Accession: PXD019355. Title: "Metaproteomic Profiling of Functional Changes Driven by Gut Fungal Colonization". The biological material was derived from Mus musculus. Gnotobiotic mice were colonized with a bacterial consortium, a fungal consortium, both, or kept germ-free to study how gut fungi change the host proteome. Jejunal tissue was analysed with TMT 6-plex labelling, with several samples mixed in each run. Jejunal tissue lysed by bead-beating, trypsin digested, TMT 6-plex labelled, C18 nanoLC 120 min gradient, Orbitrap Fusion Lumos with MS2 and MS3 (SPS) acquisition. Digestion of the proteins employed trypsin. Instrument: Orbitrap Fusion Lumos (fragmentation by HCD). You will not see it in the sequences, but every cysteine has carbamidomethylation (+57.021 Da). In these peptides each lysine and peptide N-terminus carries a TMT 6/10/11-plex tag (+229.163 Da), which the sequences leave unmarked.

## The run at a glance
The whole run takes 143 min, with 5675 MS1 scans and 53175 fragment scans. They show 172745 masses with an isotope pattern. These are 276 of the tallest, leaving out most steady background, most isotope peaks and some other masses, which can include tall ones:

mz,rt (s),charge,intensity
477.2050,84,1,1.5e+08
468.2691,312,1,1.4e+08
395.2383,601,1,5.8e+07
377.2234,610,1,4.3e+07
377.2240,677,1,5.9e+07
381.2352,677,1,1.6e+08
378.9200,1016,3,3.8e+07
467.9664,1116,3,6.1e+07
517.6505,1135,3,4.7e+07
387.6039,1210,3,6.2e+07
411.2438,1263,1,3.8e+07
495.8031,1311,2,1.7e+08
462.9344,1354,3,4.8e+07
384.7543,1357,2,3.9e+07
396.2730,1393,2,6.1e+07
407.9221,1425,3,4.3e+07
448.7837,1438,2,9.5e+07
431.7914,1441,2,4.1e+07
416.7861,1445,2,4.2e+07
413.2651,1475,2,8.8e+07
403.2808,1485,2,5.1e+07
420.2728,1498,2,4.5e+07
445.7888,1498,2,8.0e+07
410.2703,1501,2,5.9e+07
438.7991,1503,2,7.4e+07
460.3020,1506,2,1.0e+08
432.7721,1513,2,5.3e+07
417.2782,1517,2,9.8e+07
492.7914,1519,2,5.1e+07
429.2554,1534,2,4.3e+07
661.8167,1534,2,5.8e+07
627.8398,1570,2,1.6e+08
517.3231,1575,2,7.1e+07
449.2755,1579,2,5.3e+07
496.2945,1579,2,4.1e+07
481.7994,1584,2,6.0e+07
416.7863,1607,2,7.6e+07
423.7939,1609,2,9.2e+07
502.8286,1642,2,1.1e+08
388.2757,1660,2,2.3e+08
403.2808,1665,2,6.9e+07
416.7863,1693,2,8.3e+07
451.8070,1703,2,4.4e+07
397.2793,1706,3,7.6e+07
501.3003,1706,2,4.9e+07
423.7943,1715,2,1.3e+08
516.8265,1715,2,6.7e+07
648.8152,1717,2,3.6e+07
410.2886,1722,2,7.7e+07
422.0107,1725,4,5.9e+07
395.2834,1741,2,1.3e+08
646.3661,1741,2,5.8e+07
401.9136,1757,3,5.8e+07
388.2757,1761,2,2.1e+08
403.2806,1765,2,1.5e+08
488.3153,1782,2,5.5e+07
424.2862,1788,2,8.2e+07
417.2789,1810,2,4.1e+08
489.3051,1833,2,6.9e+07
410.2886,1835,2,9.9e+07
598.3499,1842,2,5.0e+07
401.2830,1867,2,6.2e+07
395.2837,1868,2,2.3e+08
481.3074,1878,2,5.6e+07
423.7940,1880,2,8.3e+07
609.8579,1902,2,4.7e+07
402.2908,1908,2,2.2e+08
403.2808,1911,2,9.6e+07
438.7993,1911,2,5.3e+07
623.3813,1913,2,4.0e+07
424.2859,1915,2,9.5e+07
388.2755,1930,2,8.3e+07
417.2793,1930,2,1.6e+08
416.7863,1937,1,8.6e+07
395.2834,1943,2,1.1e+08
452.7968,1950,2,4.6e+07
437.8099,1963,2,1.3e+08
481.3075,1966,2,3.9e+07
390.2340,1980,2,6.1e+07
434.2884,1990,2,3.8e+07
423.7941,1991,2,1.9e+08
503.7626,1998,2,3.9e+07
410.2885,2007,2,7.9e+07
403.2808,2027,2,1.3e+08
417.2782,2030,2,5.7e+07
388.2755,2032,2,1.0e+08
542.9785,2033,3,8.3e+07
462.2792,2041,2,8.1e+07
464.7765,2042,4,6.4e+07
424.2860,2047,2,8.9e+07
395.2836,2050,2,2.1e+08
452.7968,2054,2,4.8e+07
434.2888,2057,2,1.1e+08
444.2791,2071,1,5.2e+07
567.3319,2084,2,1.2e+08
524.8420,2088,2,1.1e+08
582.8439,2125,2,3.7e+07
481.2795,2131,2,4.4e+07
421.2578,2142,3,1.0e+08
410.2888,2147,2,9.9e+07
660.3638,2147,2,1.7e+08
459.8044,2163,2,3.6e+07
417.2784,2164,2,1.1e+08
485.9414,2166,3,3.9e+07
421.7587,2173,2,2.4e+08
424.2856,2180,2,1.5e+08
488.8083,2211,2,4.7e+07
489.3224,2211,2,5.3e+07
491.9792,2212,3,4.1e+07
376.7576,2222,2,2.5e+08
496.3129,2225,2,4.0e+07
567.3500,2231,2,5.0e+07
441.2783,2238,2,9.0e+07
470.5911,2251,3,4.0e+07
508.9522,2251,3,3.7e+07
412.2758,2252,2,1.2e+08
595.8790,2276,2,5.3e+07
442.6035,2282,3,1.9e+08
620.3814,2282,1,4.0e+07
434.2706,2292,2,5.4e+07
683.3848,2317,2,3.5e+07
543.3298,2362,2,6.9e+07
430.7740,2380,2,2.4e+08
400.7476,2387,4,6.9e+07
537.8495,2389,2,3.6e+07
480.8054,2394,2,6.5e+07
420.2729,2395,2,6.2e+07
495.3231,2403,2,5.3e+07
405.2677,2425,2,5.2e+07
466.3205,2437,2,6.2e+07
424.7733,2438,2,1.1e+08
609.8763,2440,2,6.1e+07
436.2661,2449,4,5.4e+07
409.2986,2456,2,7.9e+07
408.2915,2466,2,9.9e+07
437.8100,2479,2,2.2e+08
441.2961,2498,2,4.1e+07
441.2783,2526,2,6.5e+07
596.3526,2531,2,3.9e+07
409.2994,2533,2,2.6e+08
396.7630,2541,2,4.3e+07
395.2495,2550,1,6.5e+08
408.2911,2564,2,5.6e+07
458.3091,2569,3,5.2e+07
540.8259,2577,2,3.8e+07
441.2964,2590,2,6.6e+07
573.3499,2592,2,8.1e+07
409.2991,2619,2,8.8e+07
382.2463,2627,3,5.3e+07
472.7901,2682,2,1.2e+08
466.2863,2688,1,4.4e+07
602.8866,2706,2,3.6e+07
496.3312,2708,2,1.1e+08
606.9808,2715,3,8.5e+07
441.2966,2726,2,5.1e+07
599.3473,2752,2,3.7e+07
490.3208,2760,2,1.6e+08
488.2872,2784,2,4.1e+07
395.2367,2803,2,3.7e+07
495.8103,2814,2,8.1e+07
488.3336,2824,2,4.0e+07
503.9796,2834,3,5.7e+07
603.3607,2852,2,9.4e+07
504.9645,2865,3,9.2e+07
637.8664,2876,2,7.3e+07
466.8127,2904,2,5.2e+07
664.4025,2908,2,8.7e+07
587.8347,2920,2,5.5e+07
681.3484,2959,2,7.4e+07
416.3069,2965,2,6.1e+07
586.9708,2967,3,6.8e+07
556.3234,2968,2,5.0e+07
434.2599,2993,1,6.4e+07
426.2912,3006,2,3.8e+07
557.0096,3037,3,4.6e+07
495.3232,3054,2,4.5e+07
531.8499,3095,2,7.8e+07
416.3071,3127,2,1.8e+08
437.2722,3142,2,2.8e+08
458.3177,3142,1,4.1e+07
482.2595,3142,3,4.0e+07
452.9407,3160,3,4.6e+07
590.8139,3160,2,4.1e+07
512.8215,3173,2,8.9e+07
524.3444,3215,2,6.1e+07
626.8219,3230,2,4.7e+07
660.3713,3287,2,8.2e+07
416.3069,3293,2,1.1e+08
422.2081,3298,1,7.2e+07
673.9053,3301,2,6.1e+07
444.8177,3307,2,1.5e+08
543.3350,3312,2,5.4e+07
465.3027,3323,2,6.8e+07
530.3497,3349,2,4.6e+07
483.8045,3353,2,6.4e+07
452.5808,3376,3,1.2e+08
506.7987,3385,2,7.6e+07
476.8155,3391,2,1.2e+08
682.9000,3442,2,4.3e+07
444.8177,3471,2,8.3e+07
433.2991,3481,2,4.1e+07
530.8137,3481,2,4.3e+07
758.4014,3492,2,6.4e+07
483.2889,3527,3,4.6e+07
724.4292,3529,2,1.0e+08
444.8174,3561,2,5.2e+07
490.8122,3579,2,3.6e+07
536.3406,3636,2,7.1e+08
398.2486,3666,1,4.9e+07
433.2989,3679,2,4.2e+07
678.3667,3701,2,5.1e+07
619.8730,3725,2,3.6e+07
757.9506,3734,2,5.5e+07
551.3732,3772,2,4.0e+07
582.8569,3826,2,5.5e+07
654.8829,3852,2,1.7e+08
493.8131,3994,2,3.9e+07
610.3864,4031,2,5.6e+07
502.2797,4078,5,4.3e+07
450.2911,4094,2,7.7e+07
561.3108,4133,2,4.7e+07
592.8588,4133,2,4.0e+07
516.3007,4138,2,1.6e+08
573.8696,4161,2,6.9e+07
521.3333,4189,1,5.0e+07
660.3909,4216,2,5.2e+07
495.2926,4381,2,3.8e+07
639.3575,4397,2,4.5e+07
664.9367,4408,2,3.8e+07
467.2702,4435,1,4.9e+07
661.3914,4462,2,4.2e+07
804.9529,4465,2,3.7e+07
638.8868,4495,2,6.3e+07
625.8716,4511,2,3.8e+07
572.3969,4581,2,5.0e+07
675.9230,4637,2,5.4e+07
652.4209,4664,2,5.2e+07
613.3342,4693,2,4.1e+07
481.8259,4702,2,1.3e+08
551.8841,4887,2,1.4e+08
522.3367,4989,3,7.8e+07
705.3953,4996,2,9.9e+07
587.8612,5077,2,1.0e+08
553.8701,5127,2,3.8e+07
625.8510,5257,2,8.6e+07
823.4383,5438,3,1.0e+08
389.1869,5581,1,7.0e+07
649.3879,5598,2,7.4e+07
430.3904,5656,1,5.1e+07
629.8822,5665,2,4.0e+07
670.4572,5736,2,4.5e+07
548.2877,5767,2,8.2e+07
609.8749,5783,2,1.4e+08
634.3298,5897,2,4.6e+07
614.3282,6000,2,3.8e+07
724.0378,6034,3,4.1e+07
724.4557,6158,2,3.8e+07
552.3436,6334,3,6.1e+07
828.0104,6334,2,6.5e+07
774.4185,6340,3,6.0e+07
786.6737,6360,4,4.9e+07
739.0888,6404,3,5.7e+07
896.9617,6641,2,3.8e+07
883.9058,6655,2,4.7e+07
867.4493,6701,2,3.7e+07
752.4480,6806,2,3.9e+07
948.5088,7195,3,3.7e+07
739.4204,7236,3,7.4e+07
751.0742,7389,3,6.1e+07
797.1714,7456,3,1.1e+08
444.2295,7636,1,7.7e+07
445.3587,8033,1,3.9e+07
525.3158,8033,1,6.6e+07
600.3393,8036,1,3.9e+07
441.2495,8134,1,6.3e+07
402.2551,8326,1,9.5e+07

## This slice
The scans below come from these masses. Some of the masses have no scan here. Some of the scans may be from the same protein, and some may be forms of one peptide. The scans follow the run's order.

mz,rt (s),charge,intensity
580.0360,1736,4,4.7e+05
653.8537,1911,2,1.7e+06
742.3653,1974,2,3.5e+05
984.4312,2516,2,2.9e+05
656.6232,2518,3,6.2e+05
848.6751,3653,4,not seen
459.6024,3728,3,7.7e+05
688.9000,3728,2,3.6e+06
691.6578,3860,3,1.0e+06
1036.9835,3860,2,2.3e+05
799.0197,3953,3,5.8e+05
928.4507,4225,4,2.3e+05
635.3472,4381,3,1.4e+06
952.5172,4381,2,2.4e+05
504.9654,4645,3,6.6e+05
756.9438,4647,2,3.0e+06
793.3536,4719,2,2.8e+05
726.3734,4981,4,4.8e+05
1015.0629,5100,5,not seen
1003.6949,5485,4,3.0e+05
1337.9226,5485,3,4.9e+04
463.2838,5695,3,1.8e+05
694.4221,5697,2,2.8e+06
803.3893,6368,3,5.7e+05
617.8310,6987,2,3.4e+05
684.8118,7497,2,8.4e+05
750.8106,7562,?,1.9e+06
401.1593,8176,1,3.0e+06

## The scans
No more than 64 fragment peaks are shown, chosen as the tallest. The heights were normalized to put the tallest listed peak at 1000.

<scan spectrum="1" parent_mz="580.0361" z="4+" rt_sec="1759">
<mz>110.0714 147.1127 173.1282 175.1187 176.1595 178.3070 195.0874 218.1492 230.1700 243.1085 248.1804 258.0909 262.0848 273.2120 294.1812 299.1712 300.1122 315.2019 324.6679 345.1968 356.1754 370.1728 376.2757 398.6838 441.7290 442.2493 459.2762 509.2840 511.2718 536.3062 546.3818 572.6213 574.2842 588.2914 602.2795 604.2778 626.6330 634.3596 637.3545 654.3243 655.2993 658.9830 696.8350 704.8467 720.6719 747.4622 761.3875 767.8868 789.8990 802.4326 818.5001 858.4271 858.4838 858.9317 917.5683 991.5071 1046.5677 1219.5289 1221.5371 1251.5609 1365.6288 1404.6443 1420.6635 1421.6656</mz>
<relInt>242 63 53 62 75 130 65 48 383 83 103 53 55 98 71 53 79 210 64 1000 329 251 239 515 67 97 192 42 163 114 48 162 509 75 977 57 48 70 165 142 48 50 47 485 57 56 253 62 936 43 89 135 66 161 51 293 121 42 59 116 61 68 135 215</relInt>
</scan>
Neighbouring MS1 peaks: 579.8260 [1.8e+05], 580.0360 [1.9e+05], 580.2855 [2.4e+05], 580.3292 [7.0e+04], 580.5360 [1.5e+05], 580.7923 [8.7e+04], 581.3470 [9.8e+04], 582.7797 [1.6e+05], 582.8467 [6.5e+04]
Marked peaks: b1 345.1968, b3 602.2795, y11 2+ 789.8990, b5 2+ 398.6838, a3 574.2842, y9 2+ 704.8467, tag ion 230.1700, y6 991.5071, y10 2+ 761.3875, b4 2+ 370.1728, imm(H) 110.0714, y1 376.2757, y3 637.3545, y12 3+ 572.6213, y12 2+ isotope 858.9317, y8 2+ 654.3243, y12 2+ 858.4271, y2 536.3062, b2 442.2493, internal HG 195.0874, internal TC 262.0848, internal PC 258.0909, b9-NH3 2+ 655.2993
Best candidate: DPCHGITCRPQETCK
Reliability: 99%
Alternatives: nothing close
From: Mucin-2 (Fcgbp, E9Q9C6)

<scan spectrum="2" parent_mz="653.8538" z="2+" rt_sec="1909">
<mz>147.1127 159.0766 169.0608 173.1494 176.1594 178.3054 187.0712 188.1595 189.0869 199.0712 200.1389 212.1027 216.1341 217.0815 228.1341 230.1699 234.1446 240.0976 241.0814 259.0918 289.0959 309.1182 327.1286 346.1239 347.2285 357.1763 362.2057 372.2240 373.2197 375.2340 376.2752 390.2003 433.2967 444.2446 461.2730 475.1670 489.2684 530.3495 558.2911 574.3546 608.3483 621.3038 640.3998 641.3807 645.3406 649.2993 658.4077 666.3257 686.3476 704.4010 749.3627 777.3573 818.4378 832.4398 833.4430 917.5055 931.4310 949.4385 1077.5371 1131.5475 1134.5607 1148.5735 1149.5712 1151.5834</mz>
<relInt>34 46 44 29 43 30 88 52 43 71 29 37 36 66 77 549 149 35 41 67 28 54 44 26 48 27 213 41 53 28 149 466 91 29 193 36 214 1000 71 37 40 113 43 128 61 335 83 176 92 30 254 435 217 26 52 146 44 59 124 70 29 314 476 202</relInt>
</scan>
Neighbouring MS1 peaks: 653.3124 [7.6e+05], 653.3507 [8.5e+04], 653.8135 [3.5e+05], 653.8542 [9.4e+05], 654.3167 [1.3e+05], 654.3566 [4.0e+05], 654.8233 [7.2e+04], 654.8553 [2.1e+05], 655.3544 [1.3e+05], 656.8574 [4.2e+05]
Marked peaks: y3 530.3495, tag ion 230.1699, b1 390.2003, b4 777.3573, b3 649.2993, a4 749.3627, y5 818.4378, b2 489.2684, a1 362.2057, a2 461.2730, y1 376.2752, y6 917.5055, y4-NH3 641.3807, a3 621.3038, y2 433.2967, y4 658.4077, p-NH3 2+ 645.3406, b6 931.4310, y4-H2O 640.3998, internal CQ 289.0959
Best candidate: CVCQPGK
Reliability: 99%
Alternatives: nothing close
From: Mucin-2 (Fcgbp, E9Q9C6)

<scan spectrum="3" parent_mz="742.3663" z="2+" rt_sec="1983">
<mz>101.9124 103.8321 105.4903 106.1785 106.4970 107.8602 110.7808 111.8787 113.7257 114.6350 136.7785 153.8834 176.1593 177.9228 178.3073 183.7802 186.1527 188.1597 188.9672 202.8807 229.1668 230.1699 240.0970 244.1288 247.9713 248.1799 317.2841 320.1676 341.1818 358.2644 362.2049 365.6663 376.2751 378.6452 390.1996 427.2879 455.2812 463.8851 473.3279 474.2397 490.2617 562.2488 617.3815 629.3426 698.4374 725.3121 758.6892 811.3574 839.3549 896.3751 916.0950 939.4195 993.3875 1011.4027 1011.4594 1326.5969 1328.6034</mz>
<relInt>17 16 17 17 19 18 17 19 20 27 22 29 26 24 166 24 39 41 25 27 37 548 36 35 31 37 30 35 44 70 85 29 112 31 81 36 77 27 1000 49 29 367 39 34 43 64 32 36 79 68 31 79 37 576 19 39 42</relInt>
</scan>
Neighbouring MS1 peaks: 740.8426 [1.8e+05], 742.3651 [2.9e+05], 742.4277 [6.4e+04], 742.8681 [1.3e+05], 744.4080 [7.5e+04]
Marked peaks: y2 473.3279, b7 1011.4027, tag ion 230.1699, b3 562.2488, y1 376.2751, a1 362.2049, b1 390.1996, b5 839.3549, y1-H2O 358.2644, b6 896.3751, b4 725.3121, b7-H2O 993.3875, a5 811.3574
Best candidate: CGDYNGDPK
Reliability: 99%
Alternatives: nothing close
From: Mucin-2 (Fcgbp, E9Q9C6)

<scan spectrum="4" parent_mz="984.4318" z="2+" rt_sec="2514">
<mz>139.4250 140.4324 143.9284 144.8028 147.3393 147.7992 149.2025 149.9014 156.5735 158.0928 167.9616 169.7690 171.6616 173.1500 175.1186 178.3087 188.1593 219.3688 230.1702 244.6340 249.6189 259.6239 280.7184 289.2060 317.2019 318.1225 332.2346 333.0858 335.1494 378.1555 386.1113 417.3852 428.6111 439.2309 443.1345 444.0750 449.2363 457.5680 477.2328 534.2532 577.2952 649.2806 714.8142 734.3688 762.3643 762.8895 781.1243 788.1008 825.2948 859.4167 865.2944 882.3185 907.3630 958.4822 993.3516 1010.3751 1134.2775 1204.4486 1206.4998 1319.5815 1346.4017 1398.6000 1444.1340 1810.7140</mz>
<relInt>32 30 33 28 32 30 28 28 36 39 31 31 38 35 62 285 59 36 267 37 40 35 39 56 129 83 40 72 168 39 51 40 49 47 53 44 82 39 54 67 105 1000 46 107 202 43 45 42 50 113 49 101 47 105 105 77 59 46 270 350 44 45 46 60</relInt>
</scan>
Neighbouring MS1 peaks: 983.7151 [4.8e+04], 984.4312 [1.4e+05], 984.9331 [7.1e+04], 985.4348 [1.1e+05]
Marked peaks: b4 649.2806, y12 1319.5815, y11 1206.4998, tag ion 230.1702, b5 762.3643, y2 335.1494, b1 317.2019, b6 859.4167, a5 734.3688, y9-NH3 993.3516, b7 958.4822, y8 882.3185, y2-NH3 318.1225, a2 449.2363, y9 1010.3751, internal CGD 333.0858, b3 534.2532, y1 175.1186, a1 289.2060, b2 477.2328, y7 825.2948, y8-NH3 865.2944, internal PVQGG 439.2309, y1-NH3 158.0928
Best candidate: SCGDLPVQGGCGSECR
Reliability: 99%
Alternatives: nothing close
From: Mucin-2 (Fcgbp, E9Q9C6)

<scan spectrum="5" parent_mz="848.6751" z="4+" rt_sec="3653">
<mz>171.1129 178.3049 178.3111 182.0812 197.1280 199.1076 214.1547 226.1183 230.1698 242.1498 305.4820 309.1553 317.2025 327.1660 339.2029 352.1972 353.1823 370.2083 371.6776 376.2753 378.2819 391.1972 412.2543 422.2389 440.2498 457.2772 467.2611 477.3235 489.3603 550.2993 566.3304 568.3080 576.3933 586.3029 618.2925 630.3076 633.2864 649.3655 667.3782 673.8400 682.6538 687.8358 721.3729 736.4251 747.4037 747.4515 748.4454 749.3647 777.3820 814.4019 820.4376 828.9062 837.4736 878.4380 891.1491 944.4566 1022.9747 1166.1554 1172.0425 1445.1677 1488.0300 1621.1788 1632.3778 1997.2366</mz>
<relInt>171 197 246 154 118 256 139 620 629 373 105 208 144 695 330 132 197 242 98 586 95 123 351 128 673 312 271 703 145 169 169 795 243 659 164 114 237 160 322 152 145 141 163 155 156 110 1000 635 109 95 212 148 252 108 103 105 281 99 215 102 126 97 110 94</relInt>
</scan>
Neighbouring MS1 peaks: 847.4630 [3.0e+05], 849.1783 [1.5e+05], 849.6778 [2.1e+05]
Marked peaks: y2 477.3235, tag ion 230.1698, y1 376.2753, b13 2+ 1022.9747, y6-NH3 2+ 467.2611, y5 837.4736, y3 576.3933, b3 633.2864, b17 2+ 1172.0425, y5-NH3 820.4376, y4 736.4251, b10 2+ 828.9062, b7 2+ 687.8358, b11 2+ 878.4380
Best candidate: CQDHSCKPGQVCEPSGGVLTCVTK
Reliability: 90%
Alternatives: nothing close
From: Mucin-2 (Fcgbp, E9Q9C6)

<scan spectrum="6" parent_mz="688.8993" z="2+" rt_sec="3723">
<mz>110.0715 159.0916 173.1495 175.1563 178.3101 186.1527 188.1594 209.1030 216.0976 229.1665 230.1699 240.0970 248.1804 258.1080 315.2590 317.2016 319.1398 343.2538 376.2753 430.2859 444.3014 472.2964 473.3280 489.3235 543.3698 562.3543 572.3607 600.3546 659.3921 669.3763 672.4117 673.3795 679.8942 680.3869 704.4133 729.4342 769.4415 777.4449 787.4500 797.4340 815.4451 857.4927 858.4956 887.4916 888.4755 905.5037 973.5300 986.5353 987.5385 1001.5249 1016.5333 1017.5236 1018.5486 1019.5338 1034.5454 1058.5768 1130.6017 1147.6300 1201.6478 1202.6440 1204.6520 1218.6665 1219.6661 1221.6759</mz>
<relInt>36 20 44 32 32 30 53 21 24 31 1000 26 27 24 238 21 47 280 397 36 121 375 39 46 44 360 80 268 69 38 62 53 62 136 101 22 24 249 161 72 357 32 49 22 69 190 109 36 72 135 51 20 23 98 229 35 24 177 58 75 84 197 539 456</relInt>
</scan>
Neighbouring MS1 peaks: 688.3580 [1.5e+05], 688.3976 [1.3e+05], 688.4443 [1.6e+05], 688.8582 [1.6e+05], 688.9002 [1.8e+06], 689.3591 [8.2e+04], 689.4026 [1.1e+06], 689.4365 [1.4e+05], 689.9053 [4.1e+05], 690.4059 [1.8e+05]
Marked peaks: tag ion 230.1699, y1 376.2753, b2 472.2964, y2 562.3543, b5 815.4451, b1 343.2538, b3 600.3546, y4 777.4449, a1 315.2590, y6 1034.5454, y5 905.5037, a5 787.4500, p-NH3 2+ 680.3869, b6 1001.5249, a2 444.3014, a6 973.5300, a3 572.3607, b5-H2O 797.4340, y5-NH3 888.4755, p-H2O 2+ 679.8942, y3-NH3 673.3795, y6-H2O 1016.5333, b4-H2O 669.3763, internal EQ-H2O 240.0970, internal EQ 258.1080, internal QS 216.0976, y5-H2O 887.4916, y6-NH3 1017.5236, imm(W) 159.0916
Best candidate: LEQSQWK
Reliability: 95%
Alternatives: nothing close
From: Mucin-2 (Fcgbp, E9Q9C6)

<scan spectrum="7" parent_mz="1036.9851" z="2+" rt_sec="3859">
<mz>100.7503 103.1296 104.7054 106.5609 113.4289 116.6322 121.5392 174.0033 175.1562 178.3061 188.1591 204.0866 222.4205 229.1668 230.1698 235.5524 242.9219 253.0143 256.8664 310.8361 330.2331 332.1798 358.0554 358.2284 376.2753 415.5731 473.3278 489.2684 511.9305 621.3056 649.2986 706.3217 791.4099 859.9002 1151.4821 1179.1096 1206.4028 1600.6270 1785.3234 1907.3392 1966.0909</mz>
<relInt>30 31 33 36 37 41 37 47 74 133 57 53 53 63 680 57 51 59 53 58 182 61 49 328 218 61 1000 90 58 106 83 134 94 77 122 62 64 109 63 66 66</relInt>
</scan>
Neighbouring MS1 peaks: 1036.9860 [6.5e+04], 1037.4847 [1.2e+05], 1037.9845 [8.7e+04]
Compared with scan 3, this peptide measures about 589.24 Da heavier. Shared peaks include that scan's y1 and y2. Moved by the same mass: that scan's b3 to 1151.4821 (b8 here), b7 to 1600.6270 (b12 here).
Marked peaks: y2 473.3278, tag ion 230.1698, b1 358.2284, y1 376.2753, a1 330.2331, b4 706.3217, b8 1151.4821, b12 1600.6270, a3 621.3056, b2 489.2684, b3 649.2986
Best candidate: QMCGLCGDYNGDPK
Reliability: 99%
Alternatives: nothing close
From: Mucin-2 (Fcgbp, E9Q9C6)

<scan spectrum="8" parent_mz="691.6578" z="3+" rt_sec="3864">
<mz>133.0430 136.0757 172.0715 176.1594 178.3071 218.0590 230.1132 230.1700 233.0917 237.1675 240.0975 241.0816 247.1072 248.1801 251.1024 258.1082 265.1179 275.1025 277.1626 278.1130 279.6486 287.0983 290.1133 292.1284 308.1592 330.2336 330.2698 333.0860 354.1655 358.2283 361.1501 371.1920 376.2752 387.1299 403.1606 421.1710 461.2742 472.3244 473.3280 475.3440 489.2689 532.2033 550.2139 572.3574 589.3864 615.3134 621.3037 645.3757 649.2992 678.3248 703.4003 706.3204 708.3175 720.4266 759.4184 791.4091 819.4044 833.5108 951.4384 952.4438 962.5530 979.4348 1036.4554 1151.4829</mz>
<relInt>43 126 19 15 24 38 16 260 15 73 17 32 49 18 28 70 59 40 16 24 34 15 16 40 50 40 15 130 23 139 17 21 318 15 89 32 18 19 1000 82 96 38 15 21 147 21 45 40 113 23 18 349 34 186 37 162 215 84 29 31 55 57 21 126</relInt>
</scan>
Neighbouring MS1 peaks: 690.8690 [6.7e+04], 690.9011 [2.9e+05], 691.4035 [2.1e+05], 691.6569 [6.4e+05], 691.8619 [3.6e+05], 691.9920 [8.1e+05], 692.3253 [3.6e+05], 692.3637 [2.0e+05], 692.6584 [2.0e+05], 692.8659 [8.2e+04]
The same neutral mass as scan 7, in a different charge state and at about the same time. Recurring here: that scan's b1, b2, b3, b4, b8, y1 and y2.
Marked peaks: y2 473.3280, b4 706.3204, y1 376.2752, tag ion 230.1700, b5 819.4044, a5 791.4091, b1 358.2283, internal CGD 333.0860, b8 1151.4829, imm(Y) 136.0757, b3 649.2992, b2 489.2689, y2 2+ 237.1675, b6 979.4348, a3 621.3037, imm(C(cam)) 133.0430, a1 330.2336, y4 645.3757, internal CG 218.0590, y5 759.4184, a6 isotope 952.4438, a6 951.4384, internal YN 278.1130, a4 678.3248, b7 1036.4554, internal NG 172.0715, a2 461.2742, internal NGD 287.0983
Best candidate: QMCGLCGDYNGDPK
Reliability: 99%
Alternatives: nothing close
From: Mucin-2 (Fcgbp, E9Q9C6)

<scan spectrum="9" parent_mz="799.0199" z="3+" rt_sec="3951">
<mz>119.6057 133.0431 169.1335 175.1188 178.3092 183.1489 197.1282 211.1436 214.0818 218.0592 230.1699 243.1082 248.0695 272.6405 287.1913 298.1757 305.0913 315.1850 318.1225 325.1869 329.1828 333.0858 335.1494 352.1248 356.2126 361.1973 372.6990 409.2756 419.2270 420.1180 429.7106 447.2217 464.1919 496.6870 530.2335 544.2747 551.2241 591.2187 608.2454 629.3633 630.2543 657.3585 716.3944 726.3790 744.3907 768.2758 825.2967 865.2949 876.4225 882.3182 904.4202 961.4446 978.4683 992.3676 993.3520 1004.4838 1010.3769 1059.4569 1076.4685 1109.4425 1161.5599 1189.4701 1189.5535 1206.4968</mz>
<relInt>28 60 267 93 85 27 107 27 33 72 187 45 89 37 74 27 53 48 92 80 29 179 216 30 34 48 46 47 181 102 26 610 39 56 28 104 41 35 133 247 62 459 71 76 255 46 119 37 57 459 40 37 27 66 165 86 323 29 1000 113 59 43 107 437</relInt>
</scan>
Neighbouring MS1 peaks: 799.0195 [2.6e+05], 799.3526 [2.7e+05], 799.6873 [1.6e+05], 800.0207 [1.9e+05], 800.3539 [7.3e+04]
Against scan 4, this peptide measures about 427.19 Da heavier. Shared peaks include scan 4's y1, y2, y7, y8, y9 and y11. Moved by the same mass: that scan's b1 to 744.3907 (b5 here), b2 to 904.4202 (b6 here), b3 to 961.4446 (b7 here), b4 to 1076.4685 (b8 here), b5 to 1189.5535 (b9 here).
Marked peaks: b8 1076.4685, b2 447.2217, y8 882.3182, b4 657.3585, y11 1206.4968, y9 1010.3769, internal PV-CO 169.1335, b5 744.3907, a4 629.3633, y2 335.1494, tag ion 230.1699, a2 419.2270, internal CGD 333.0858, y9-NH3 993.3520, y5 608.2454, y7 825.2967, y10 1109.4425, b9 1189.5535, internal PV 197.1282, b3 544.2747, internal SCGD 420.1180, y1 175.1188, y2-NH3 318.1225, internal SC 248.0695, internal PVQ 325.1869, b5-H2O 726.3790, b1 287.1913, internal CG 218.0592, a5 716.3944, y9-H2O 992.3676, internal PLSCGD 630.2543, imm(C(cam)) 133.0431, a9 1161.5599, a6 876.4225, y9-H2O 2+ 496.6870, internal SCG 305.0913, y6 768.2758, internal QGG 243.1082, y11-NH3 1189.4701, y4 551.2241, b6 904.4202, y3 464.1919, y8-NH3 865.2949, b7 961.4446, y5-NH3 591.2187, internal PL 211.1436, internal PL-CO 183.1489, internal PLS 298.1757
Best candidate: GCPLSCGDLPVQGGCGSECR
Reliability: 99%
Alternatives: nothing close
From: Mucin-2 (Fcgbp, E9Q9C6)

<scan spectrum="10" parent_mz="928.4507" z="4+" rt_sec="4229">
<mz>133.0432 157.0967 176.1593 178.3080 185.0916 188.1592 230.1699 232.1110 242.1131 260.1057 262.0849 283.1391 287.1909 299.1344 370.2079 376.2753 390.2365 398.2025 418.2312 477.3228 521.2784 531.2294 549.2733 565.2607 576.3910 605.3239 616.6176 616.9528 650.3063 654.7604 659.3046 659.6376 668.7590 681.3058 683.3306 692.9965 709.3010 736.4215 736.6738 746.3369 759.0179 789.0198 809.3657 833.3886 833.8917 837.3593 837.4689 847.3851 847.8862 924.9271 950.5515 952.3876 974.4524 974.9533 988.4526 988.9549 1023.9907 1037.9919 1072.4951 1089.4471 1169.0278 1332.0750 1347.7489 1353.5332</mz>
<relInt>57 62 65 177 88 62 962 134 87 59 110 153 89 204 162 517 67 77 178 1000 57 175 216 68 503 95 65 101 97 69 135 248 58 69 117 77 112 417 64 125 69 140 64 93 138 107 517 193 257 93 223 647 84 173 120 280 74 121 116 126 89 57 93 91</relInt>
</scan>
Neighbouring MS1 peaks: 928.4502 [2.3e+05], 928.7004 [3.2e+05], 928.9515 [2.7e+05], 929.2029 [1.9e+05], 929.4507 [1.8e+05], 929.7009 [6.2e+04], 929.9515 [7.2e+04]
Against scan 5, the neutral mass is about 319.10 Da heavier. The peaks in common include scan 5's y1, y2, y3, y4 and y5. Shifted by that mass, divided by the ion's charge: that scan's b3 to 952.3876 (b6 here), b7 2+ to 847.3851 (b10 2+ here), b10 2+ to 988.4526 (b13 2+ here), b11 2+ to 1037.9919 (b14 2+ here).
Marked peaks: y2 477.3228, tag ion 230.1699, b6 952.3876, y1 376.2753, y5 837.4689, y3 576.3910, y4 736.4215, b13 2+ isotope 988.9549, b10 2+ isotope 847.8862, b13 3+ isotope 659.6376, y6 950.5515, b3 549.2733, internal PSGG 299.1344, b10 2+ 847.3851, b2 418.2312, internal PGQ 283.1391, b13 3+ 659.3046, internal VC-CO 232.1110, b7 1089.4471, b14 2+ 1037.9919, b13 2+ 988.4526, b4 709.3010, internal TC 262.0849, b5 837.3593, b12 3+ isotope 616.9528, internal SCK 605.3239, y11 1347.7489, b1 287.1909, internal PS 185.0916, internal PSG 242.1131, internal PSGGV 398.2025, a4 681.3058, b10 3+ 565.2607, a2 390.2365, b12 3+ 616.6176, a5 809.3657, internal GV 157.0967, internal VC 260.1057, b9 2+ 668.7590, imm(C(cam)) 133.0432, a3 521.2784
Best candidate: GMMCQDHSCKPGQVCEPSGGVLTCVTK
Reliability: 99%
Alternatives: nothing close
From: Mucin-2 (Fcgbp, E9Q9C6)

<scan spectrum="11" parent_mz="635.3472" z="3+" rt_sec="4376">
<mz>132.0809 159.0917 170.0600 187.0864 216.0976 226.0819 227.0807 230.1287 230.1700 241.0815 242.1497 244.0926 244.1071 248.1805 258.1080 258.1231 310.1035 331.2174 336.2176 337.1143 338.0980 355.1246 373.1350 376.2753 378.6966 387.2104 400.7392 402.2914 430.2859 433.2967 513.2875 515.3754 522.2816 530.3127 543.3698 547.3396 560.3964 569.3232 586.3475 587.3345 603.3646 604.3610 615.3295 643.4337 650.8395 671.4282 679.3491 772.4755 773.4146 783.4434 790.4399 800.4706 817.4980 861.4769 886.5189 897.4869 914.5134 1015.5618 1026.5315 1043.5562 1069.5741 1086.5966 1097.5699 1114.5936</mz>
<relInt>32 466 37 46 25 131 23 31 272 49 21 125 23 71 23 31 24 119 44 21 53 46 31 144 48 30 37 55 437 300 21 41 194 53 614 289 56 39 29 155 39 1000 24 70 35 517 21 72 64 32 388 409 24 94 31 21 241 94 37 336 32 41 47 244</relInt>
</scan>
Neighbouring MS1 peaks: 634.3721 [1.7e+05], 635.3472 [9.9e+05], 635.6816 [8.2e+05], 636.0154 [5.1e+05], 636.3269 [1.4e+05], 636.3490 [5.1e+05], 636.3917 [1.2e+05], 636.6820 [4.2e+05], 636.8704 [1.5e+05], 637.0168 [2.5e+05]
Marked peaks: y4 604.3610, b3 543.3698, b4 671.4282, imm(W) 159.0917, b2 430.2859, b5 800.4706, y5 790.4399, b7 1043.5562, y2 433.2967, y3 547.3396, tag ion 230.1700, b8 1114.5936, b6 914.5134, y4-NH3 587.3345, y1 376.2753, internal EN-H2O 226.0819, internal EN 244.0926, b1 331.2174, y6 861.4769, a7 1015.5618, a5 772.4755, a4 643.4337, y5-NH3 773.4146, a2 402.2914, y3-NH3 530.3127, b8-NH3 1097.5699, internal ENE-H2O 355.1246, a3 515.3754, a8 1086.5966, b7-NH3 1026.5315, b5-NH3 783.4434, a6 886.5189, internal ENE 373.1350, internal AW 258.1231, internal AW-CO 230.1287, y5-NH3 2+ 387.2104, y4-H2O 586.3475, internal EN-CO 216.0976, internal WG 244.1071, internal QE 258.1080, internal LQ 242.1497, b6-NH3 897.4869
Best candidate: TVLQENEAWGNGK
Reliability: 99%
Alternatives: nothing close
From: Mucin-2 (Fcgbp, E9Q9C6)

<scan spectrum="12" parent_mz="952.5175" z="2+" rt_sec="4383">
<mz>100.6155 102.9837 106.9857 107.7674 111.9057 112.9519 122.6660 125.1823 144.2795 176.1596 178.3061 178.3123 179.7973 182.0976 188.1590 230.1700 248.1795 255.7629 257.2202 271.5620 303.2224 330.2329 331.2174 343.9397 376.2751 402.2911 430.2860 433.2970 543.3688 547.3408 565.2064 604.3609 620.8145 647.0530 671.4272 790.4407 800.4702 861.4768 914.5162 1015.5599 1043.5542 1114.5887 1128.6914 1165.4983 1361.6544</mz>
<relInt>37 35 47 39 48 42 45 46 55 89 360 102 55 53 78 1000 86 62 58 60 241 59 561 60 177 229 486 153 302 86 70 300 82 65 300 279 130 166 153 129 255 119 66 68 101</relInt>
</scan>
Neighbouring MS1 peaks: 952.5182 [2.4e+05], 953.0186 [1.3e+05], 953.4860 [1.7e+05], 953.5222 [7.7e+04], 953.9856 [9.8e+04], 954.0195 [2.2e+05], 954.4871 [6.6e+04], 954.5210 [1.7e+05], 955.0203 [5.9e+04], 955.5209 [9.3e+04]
Same neutral mass as scan 11, in a different charge state and at about the same time. The peaks in common include that scan's b7, b8, y1, y2, y3, y4, y5 and y6.
Marked peaks: tag ion 230.1700, b1 331.2174, b2 430.2860, b3 543.3688, y4 604.3609, b4 671.4272, y5 790.4407, b7 1043.5542, a1 303.2224, a2 402.2911, y1 376.2751, y6 861.4768, y2 433.2970, b6 914.5162, b5 800.4702, a7 1015.5599, b8 1114.5887, y10 1361.6544, y3 547.3408
Best candidate: TVLQENEAWGNGK
Reliability: 99%
Alternatives: nothing close
From: Mucin-2 (Fcgbp, E9Q9C6)

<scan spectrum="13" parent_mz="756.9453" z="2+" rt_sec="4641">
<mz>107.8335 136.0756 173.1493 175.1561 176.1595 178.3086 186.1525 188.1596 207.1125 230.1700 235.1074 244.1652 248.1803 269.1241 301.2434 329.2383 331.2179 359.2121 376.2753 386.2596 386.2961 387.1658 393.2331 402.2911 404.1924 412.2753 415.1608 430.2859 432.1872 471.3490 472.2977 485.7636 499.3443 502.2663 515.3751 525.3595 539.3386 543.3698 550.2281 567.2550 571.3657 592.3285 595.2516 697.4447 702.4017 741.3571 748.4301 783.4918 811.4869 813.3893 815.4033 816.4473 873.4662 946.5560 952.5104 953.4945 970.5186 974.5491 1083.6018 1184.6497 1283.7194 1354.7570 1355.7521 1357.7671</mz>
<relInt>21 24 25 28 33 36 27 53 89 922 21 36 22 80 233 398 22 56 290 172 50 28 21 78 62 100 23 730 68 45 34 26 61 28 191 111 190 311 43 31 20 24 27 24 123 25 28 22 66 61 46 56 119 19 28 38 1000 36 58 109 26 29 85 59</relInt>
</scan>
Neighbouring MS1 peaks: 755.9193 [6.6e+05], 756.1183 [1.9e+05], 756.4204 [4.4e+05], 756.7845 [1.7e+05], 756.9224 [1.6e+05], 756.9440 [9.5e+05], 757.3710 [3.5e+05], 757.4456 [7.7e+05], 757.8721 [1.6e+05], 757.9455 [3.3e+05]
Marked peaks: y6 970.5186, tag ion 230.1700, b2 430.2859, b1 329.2383, b3 543.3698, y1 376.2753, a1 301.2434, a3 515.3751, y2 539.3386, y3 702.4017, y5 873.4662, b3-H2O 525.3595, y8 1184.6497, b2-H2O 412.2753, internal PGN 269.1241, a2 402.2911, internal PGNY 432.1872, b6 811.4869, y7 1083.6018, y4 816.4473, y6-NH3 953.4945, b7 974.5491, p-NH3 2+ 748.4301, internal PGNYY 595.2516, y6 2+ 485.7636, b5 697.4447, imm(Y) 136.0756, a6 783.4918, a7 946.5560
Best candidate: VTIPGNYYK
Reliability: 99%
Alternatives: nothing close
From: Mucin-2 (Fcgbp, E9Q9C6)

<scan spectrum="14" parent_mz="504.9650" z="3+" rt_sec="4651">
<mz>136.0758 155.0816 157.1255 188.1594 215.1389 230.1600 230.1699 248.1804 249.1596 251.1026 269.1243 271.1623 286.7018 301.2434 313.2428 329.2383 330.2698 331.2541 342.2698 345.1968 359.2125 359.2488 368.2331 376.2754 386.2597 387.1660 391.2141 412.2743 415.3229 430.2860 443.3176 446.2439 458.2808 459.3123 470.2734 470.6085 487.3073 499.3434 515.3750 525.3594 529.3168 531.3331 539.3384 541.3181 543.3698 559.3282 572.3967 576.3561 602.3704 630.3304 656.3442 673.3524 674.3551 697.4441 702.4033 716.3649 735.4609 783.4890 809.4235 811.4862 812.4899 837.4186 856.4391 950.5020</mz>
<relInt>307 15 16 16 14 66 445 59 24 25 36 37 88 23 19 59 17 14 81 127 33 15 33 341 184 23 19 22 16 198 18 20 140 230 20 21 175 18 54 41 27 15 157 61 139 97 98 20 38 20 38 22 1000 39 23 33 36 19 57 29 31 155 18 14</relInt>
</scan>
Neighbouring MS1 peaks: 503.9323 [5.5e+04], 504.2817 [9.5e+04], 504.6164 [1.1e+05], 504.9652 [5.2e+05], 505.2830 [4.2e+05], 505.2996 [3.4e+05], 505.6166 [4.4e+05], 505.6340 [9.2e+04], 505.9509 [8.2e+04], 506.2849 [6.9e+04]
Same neutral mass as scan 13, in a different charge state and at about the same time. Recurring here: scan 13's b1, b2, b3, b5, b6, y1, y2 and y3.
Marked peaks: tag ion 230.1699, y1 376.2754, imm(Y) 136.0758, b2 430.2860, y2 539.3384, b3 543.3698, b1 329.2383, a3 515.3750, b3-H2O 525.3594, b5 697.4441, internal PGN 269.1243, b6 811.4862, a1 301.2434, y3 702.4033, b2-H2O 412.2743, a6 783.4890, y5-NH3 856.4391, y1-NH3 359.2488
Best candidate: VTIPGNYYK
Reliability: 99%
Alternatives: nothing close
From: Mucin-2 (Fcgbp, E9Q9C6)

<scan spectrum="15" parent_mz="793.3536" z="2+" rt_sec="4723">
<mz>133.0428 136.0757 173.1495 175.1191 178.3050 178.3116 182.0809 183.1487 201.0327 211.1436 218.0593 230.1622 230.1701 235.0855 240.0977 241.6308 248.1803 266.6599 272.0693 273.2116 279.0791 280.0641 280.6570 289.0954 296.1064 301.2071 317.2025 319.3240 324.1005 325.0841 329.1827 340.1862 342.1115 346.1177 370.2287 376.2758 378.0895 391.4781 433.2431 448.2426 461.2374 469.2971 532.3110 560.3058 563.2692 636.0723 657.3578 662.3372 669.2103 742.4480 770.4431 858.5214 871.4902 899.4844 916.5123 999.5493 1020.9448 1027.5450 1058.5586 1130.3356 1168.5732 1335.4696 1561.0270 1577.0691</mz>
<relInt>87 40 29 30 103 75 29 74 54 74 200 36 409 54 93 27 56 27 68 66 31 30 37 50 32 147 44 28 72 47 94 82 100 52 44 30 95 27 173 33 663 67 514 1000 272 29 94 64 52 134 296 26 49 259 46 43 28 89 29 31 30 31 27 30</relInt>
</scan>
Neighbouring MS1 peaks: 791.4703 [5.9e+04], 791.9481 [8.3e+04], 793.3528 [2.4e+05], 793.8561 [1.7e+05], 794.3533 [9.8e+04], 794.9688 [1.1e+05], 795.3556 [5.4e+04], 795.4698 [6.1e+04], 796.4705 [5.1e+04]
Marked peaks: b3 560.3058, b2 461.2374, a3 532.3110, tag ion 230.1701, b5 770.4431, b6 899.4844, internal CG 218.0593, a2 433.2431, b1 301.2071, a5 742.4480, y2 342.1115, internal CGC 378.0895, b4 657.3578, b7 1027.5450, imm(C(cam)) 133.0428, internal PIE 340.1862, internal PI-CO 183.1487, internal PI 211.1436, y2-H2O 324.1005, a1 273.2116, internal QCG 346.1177, internal QC 289.0954, a6 871.4902, a7 999.5493, imm(Y) 136.0757, y1 182.0809
Best candidate: ACVPIEQCGCY
Reliability: 99%
Alternatives: nothing close
From: Mucin-2 (Fcgbp, E9Q9C6)

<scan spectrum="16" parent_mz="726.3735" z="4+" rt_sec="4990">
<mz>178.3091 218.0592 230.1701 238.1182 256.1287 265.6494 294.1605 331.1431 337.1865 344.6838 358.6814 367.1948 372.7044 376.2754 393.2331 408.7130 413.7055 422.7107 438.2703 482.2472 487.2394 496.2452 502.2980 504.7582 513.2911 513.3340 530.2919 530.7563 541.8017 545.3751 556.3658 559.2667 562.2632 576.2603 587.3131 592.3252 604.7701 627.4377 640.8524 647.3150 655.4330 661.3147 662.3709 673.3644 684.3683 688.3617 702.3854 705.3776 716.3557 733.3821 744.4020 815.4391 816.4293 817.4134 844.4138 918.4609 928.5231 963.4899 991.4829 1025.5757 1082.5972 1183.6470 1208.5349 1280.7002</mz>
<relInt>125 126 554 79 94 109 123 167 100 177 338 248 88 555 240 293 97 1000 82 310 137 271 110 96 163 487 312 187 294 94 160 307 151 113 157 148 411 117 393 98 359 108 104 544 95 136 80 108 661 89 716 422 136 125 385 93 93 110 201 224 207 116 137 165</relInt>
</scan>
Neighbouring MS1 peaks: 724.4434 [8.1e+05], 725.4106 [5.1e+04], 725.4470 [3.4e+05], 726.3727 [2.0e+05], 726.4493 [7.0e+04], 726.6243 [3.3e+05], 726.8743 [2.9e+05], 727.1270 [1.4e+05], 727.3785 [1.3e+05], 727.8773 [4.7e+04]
Marked peaks: b5 2+ 422.7107, y4 744.4020, b4 716.3557, y1 376.2754, tag ion 230.1701, y3 673.3644, y2 513.3340, y5 815.4391, b8 2+ 604.7701, y10 2+ 640.8524, b5 844.4138, b4 2+ 358.6814, b2 530.2919, y8 2+ 541.8017, b6 2+ 496.2452, b1 393.2331, y7 1025.5757, y8 1082.5972, b6 991.4829, internal CGL 331.1431, y10 1280.7002, y7 2+ 513.2911, b3 587.3131, y9 2+ 592.3252, b8 1208.5349, b6-H2O 2+ 487.2394, a4 688.3617, internal CG 218.0592, b3 2+ 294.1605, y9 1183.6470, b7 2+ 576.2603, a2 502.2980, a6 963.4899, b2 2+ 265.6494, b9 2+ 661.3147, y3 2+ 337.1865, b5-H2O 2+ 413.7055, y11 2+ 684.3683, internal PTG 256.1287, y6 928.5231, y4 2+ 372.7044, internal PTG-H2O 238.1182
Best candidate: YHGEQFCGLLTSPTGPLAACHK
Reliability: 99%
Alternatives: nothing close
From: Mucin-2 (Fcgbp, E9Q9C6)

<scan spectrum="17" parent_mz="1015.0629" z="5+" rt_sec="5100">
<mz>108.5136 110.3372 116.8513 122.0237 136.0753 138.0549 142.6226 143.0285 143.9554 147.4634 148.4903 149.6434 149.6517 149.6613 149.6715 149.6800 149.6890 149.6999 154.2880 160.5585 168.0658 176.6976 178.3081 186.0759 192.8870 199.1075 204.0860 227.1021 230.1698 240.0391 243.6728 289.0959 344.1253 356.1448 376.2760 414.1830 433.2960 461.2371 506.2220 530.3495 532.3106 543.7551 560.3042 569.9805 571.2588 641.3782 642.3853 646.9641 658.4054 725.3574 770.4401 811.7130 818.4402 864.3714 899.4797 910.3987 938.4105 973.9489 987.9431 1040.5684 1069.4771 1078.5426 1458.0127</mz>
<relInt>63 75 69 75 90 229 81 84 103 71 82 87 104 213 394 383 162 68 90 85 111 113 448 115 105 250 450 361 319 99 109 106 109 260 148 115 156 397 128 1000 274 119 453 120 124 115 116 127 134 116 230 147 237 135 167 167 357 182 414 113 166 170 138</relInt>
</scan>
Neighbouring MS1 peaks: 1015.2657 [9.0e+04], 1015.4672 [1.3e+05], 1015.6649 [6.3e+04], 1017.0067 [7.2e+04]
Marked peaks: y3 530.3495, b3 560.3042, b15 2+ 987.9431, b2 461.2371, b14 2+ 938.4105, tag ion 230.1698, a3 532.3106, internal EPE 356.1448, y5 818.4402, b5 770.4401, b6 899.4797, b16 2+ 1069.4771, y2 433.2960, y1 376.2760, y12-NH3 2+ 864.3714, y4 658.4054, y4-NH3 isotope 642.3853, y4-NH3 641.3782, imm(Y) 136.0753
Best candidate: ACVPIEQCGCYHNGVYYEPEESVLIENCQQHCVCQPGK selected as M+1
Reliability: 90%
Alternatives: nothing close
From: Mucin-2 (Fcgbp, E9Q9C6)

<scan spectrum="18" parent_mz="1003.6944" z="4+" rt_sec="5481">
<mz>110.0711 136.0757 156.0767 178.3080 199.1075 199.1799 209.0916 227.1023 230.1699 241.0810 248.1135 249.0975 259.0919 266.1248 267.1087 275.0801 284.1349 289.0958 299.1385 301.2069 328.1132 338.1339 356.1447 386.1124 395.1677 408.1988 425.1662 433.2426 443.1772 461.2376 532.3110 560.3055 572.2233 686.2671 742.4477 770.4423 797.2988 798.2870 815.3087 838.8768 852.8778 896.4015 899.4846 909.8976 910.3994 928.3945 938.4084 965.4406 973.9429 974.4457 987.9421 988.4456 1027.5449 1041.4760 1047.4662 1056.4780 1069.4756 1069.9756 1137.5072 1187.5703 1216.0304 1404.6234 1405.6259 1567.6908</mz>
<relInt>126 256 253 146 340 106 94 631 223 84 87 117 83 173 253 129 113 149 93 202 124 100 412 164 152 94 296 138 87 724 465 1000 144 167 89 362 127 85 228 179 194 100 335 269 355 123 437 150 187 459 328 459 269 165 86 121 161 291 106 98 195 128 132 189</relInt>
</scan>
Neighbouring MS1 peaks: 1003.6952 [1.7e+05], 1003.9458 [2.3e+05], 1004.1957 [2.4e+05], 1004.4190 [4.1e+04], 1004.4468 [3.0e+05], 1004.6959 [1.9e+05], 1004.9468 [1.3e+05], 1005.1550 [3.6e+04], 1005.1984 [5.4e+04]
Relative to scan 15, this peptide measures about 2426.06 Da heavier. Shared peaks include scan 15's b1, b2, b3, b5, b6 and b7.
Marked peaks: b3 560.3055, b2 461.2376, internal EP 227.1023, a3 532.3110, b15 2+ isotope 988.4456, b14 2+ 938.4084, internal EPE 356.1447, b5 770.4423, b13 2+ isotope 910.3994, internal EP-CO 199.1075, b6 899.4846, b15 2+ 987.9421, b16 2+ isotope 1069.9756, b13 2+ 909.8976, b7 1027.5449, imm(Y) 136.0757, y1 156.0767, y2-NH3 267.1087, y6 815.3087, tag ion 230.1699, b1 301.2069, b12 2+ 852.8778, b11 1567.6908, y2-H2O 266.1248, y5 686.2671, y8 1041.4760, b16 2+ 1069.4756, y3-NH3 395.1677, internal QC 289.0958, y4 572.2233, a2 433.2426, b10 isotope 1405.6259, internal NC 275.0801, b10 1404.6234, y6-H2O 797.2988, imm(H) 110.0711, y7 928.3945, y2 284.1349, internal EPE-H2O 338.1339, b8 1187.5703, internal HNGV 408.1988, internal EP-H2O 209.0916, a5 742.4477, internal PEES 443.1772, y6-NH3 798.2870, internal EE-H2O 241.0810, internal EE 259.0919
Best candidate: ACVPIEQCGCYHNGVYYEPEESVLIENCQQH
Reliability: 99%
Alternatives: nothing close
From: Mucin-2 (Fcgbp, E9Q9C6)

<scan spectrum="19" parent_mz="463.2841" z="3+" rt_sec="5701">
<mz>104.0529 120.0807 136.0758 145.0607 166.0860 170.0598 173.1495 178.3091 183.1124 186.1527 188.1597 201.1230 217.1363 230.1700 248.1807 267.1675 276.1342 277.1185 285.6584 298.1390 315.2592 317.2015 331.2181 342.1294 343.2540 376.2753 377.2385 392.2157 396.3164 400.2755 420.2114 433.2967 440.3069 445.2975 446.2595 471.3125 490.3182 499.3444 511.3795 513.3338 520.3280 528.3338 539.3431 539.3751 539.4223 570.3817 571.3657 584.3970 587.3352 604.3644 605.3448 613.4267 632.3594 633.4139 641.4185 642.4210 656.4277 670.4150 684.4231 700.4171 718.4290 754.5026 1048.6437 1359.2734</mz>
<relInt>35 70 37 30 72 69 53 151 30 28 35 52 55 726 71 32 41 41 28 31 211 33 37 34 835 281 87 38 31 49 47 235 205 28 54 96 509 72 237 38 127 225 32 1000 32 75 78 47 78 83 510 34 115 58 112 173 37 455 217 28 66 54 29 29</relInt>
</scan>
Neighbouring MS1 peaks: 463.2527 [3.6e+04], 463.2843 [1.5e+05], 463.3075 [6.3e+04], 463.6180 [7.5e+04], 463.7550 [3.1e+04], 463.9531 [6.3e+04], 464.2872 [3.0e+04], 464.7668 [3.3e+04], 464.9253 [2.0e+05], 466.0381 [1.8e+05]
Marked peaks: b3 539.3751, b1 343.2540, tag ion 230.1700, y4 605.3448, y3 490.3182, b4 670.4150, y1 376.2753, a3 511.3795, y2 433.2967, a1 315.2592, b2 440.3069, a4 642.4210, y4-H2O 587.3352, y5 718.4290, imm(M) 104.0529, y5-H2O 700.4171
Best candidate: LPVMLDGGK
Reliability: 99%
Alternatives: nothing close
From: Mucin-2 (Fcgbp, E9Q9C6)

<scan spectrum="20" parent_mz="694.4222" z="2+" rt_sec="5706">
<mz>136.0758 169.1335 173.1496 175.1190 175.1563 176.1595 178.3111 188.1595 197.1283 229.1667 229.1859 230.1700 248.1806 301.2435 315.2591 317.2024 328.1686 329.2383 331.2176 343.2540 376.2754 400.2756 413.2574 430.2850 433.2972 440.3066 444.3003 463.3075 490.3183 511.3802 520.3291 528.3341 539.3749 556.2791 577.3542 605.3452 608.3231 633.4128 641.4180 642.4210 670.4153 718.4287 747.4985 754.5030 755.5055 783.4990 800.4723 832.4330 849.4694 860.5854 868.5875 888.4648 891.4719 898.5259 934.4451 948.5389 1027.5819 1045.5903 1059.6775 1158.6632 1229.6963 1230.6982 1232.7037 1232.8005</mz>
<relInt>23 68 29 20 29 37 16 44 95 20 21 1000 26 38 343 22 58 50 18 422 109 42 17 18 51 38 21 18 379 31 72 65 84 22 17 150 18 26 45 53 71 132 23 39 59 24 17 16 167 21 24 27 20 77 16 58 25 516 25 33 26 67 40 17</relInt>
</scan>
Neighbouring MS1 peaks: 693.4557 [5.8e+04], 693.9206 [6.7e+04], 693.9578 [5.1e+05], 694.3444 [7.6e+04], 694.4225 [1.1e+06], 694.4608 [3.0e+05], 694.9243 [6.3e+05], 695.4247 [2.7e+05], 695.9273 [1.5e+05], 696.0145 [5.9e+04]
The same neutral mass as scan 19, at another charge and at about the same time. Recurring here: scan 19's b2, b3, b4, y1, y2, y3, y4 and y5.
Marked peaks: tag ion 230.1700, y8 1045.5903, b1 343.2540, y3 490.3183, a1 315.2591, y6 849.4694, y4 605.3452, y5 718.4287, y1 376.2754, internal PV 197.1283, b3 539.3749, b6 898.5259, b4 670.4153, internal PV-CO 169.1335, a5 755.5055, internal PVM 328.1686, y7 948.5389, a4 642.4210, y2 433.2972, b2 440.3066, a3 511.3802, y8-H2O 1027.5819, b5 783.4990, internal PVMLD 556.2791
Best candidate: LPVMLDGGK
Reliability: 99%
Alternatives: nothing close
From: Mucin-2 (Fcgbp, E9Q9C6)
Probable co-eluting peptide: VAQLLIGSK, charge 2, m/z 693.96; its peaks: b2 400.2756, y2 463.3075, y3 520.3291, b3 528.3341, y4 633.4128, b4 641.4180, b5 754.5030

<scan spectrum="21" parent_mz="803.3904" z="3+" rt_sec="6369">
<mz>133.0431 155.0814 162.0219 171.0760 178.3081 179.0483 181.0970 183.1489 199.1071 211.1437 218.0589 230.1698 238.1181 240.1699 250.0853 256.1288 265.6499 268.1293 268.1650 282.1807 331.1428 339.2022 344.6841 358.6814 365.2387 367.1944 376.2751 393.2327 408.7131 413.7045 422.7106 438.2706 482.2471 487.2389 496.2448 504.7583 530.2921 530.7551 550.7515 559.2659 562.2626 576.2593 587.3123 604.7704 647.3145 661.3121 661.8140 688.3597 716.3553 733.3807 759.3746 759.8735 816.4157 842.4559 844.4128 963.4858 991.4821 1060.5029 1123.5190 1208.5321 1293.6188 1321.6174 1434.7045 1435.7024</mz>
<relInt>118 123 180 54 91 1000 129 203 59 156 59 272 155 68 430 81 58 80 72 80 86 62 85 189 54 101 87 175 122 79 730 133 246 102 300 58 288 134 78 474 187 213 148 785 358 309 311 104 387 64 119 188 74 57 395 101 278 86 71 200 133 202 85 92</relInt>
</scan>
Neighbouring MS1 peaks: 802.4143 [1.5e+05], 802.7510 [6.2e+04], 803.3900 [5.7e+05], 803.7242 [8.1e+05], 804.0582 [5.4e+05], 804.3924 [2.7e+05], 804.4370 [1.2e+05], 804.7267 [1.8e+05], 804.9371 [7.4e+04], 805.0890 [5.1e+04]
Against scan 16, the neutral mass is about 494.32 Da lighter. The peaks in common include scan 16's b5, b5 2+, b6, b6 2+, b7 2+, b8, b8 2+ and b9 2+. Moved by the same mass: that scan's y3 to 179.0483 (y1 here), y4 to 250.0853 (y2 here).
Marked peaks: y1 179.0483, b8 2+ 604.7704, b5 2+ 422.7106, y2 250.0853, b5 844.4128, b4 716.3553, b9 2+ isotope 661.8140, b9 2+ 661.3121, b6 2+ 496.2448, b2 530.2921, b6 991.4821, tag ion 230.1698, b7 2+ 576.2593, internal PL-CO 183.1489, b9 1321.6174, b8 1208.5321, b4 2+ 358.6814, b11-H2O 2+ isotope 759.8735, b1 393.2327, internal PL 211.1437, internal PTG-H2O 238.1181, b3 587.3123, a9 1293.6188, internal PT-H2O 181.0970, internal GP 155.0814, b11-H2O 2+ 759.3746, imm(C(cam)) 133.0431, a4 688.3597, b6-H2O 2+ 487.2389, a6 963.4858, b10 isotope 1435.7024, internal CGL 331.1428, b10 1434.7045, internal PTG 256.1288, internal PLA 282.1807, b5-H2O 2+ 413.7045, a5 816.4157, internal GPL 268.1650, internal GPLA 339.2022, internal CG 218.0589, internal PT 199.1071, b2 2+ 265.6499, a1 365.2387
Best candidate: YHGEQFCGLLTSPTGPLAAC
Reliability: 99%
Alternatives: nothing close
From: Mucin-2 (Fcgbp, E9Q9C6)

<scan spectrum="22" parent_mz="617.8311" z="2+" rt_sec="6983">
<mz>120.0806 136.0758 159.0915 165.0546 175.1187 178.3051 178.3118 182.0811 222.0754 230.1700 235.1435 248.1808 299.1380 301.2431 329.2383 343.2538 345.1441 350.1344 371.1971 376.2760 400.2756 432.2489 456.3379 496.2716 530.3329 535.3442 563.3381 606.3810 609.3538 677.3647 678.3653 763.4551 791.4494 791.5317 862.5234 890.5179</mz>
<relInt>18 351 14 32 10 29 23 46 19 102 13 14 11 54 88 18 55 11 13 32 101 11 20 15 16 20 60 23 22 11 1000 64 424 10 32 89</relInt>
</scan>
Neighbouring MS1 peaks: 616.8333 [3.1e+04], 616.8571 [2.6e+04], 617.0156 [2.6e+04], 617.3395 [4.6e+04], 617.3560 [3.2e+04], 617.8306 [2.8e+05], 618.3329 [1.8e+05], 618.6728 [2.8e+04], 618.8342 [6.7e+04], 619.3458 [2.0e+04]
Marked peaks: b4 678.3653, b5 791.4494, imm(Y) 136.0758, tag ion 230.1700, b2 400.2756, b6 890.5179, b1 329.2383, a5 763.4551, b3 563.3381, y2 345.1441, a1 301.2431, y1 182.0811, a6 862.5234, a3 535.3442, internal AYD 350.1344
Best candidate: VAYDLVYY
Reliability: 99%
Alternatives: nothing close
From: Mucin-2 (Fcgbp, E9Q9C6)

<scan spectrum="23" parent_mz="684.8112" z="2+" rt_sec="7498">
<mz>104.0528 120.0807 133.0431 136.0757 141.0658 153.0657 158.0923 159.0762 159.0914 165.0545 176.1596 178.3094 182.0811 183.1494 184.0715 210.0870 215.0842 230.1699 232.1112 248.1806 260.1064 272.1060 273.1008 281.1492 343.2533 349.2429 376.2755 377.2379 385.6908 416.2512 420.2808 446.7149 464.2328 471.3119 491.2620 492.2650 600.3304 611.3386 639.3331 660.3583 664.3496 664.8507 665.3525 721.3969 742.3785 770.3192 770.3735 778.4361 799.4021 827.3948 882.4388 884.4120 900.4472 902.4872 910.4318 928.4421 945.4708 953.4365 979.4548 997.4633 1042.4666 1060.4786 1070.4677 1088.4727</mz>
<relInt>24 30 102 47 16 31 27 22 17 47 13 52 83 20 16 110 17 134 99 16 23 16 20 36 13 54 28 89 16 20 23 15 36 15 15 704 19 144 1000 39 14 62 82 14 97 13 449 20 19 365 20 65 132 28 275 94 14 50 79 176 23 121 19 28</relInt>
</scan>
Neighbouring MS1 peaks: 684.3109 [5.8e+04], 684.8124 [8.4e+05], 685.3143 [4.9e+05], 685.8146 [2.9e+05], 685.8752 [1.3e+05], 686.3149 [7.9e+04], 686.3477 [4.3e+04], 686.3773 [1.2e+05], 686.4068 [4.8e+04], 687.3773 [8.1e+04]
Marked peaks: b3 639.3331, b2 492.2650, b4 770.3735, b5 827.3948, b6-H2O 910.4318, a3 611.3386, tag ion 230.1699, a6 900.4472, a7 1060.4786, imm(C(cam)) 133.0431, internal CV-CO 232.1112, a4 742.3785, b6 928.4421, b1 377.2379, y1 182.0811, a1 349.2429, imm(Y) 136.0757, y2 281.1492, imm(F) 120.0807, b7 1088.4727, imm(M) 104.0528, internal CV 260.1064, internal GT 159.0762, b7-H2O 1070.4677, a5 799.4021, internal GT-H2O 141.0658
Best candidate: FDFMGTCVY
Reliability: 99%
Alternatives: nothing close
From: Mucin-2 (Fcgbp, E9Q9C6)

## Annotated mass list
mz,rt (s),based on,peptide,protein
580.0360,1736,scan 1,DPCHGITCRPQETCK,Fcgbp
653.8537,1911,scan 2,CVCQPGK,Fcgbp
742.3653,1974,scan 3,CGDYNGDPK,Fcgbp
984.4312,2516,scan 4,SCGDLPVQGGCGSECR,Fcgbp
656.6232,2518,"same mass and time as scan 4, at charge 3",SCGDLPVQGGCGSECR,Fcgbp
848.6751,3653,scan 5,CQDHSCKPGQVCEPSGGVLTCVTK,Fcgbp
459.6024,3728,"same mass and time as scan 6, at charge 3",LEQSQWK,Fcgbp
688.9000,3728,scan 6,LEQSQWK,Fcgbp
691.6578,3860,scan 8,QMCGLCGDYNGDPK,Fcgbp
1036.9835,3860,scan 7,QMCGLCGDYNGDPK,Fcgbp
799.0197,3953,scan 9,GCPLSCGDLPVQGGCGSECR,Fcgbp
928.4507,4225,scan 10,GMMCQDHSCKPGQVCEPSGGVLTCVTK,Fcgbp
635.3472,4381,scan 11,TVLQENEAWGNGK,Fcgbp
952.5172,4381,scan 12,TVLQENEAWGNGK,Fcgbp
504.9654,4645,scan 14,VTIPGNYYK,Fcgbp
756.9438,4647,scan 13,VTIPGNYYK,Fcgbp
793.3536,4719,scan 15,ACVPIEQCGCY,Fcgbp
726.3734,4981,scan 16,YHGEQFCGLLTSPTGPLAACHK,Fcgbp
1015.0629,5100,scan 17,ACVPIEQCGCYHNGVYYEPEESVLIENCQQHCVCQPGK selected as M+1,Fcgbp
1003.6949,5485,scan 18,ACVPIEQCGCYHNGVYYEPEESVLIENCQQH,Fcgbp
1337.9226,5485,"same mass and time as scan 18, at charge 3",ACVPIEQCGCYHNGVYYEPEESVLIENCQQH,Fcgbp
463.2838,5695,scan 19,LPVMLDGGK,Fcgbp
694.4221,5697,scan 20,LPVMLDGGK,Fcgbp
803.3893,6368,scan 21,YHGEQFCGLLTSPTGPLAAC,Fcgbp
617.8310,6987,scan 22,VAYDLVYY,Fcgbp
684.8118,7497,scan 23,FDFMGTCVY,Fcgbp
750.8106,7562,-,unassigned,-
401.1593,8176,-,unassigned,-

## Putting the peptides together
- Scans 1, 2, 3, 4, 5, 6, 7, 8, 9, 10, 11, 12, 13, 14, 15, 16, 17, 18, 19, 20, 21, 22 and 23: 19 peptides of Mucin-2 (Fcgbp, E9Q9C6). These scans cover residues 732-751, 852-860, 876-888, 906-912, 922-930, 950-957, 960-982, 1035-1056 and 1158-1237 of its 2583 residues.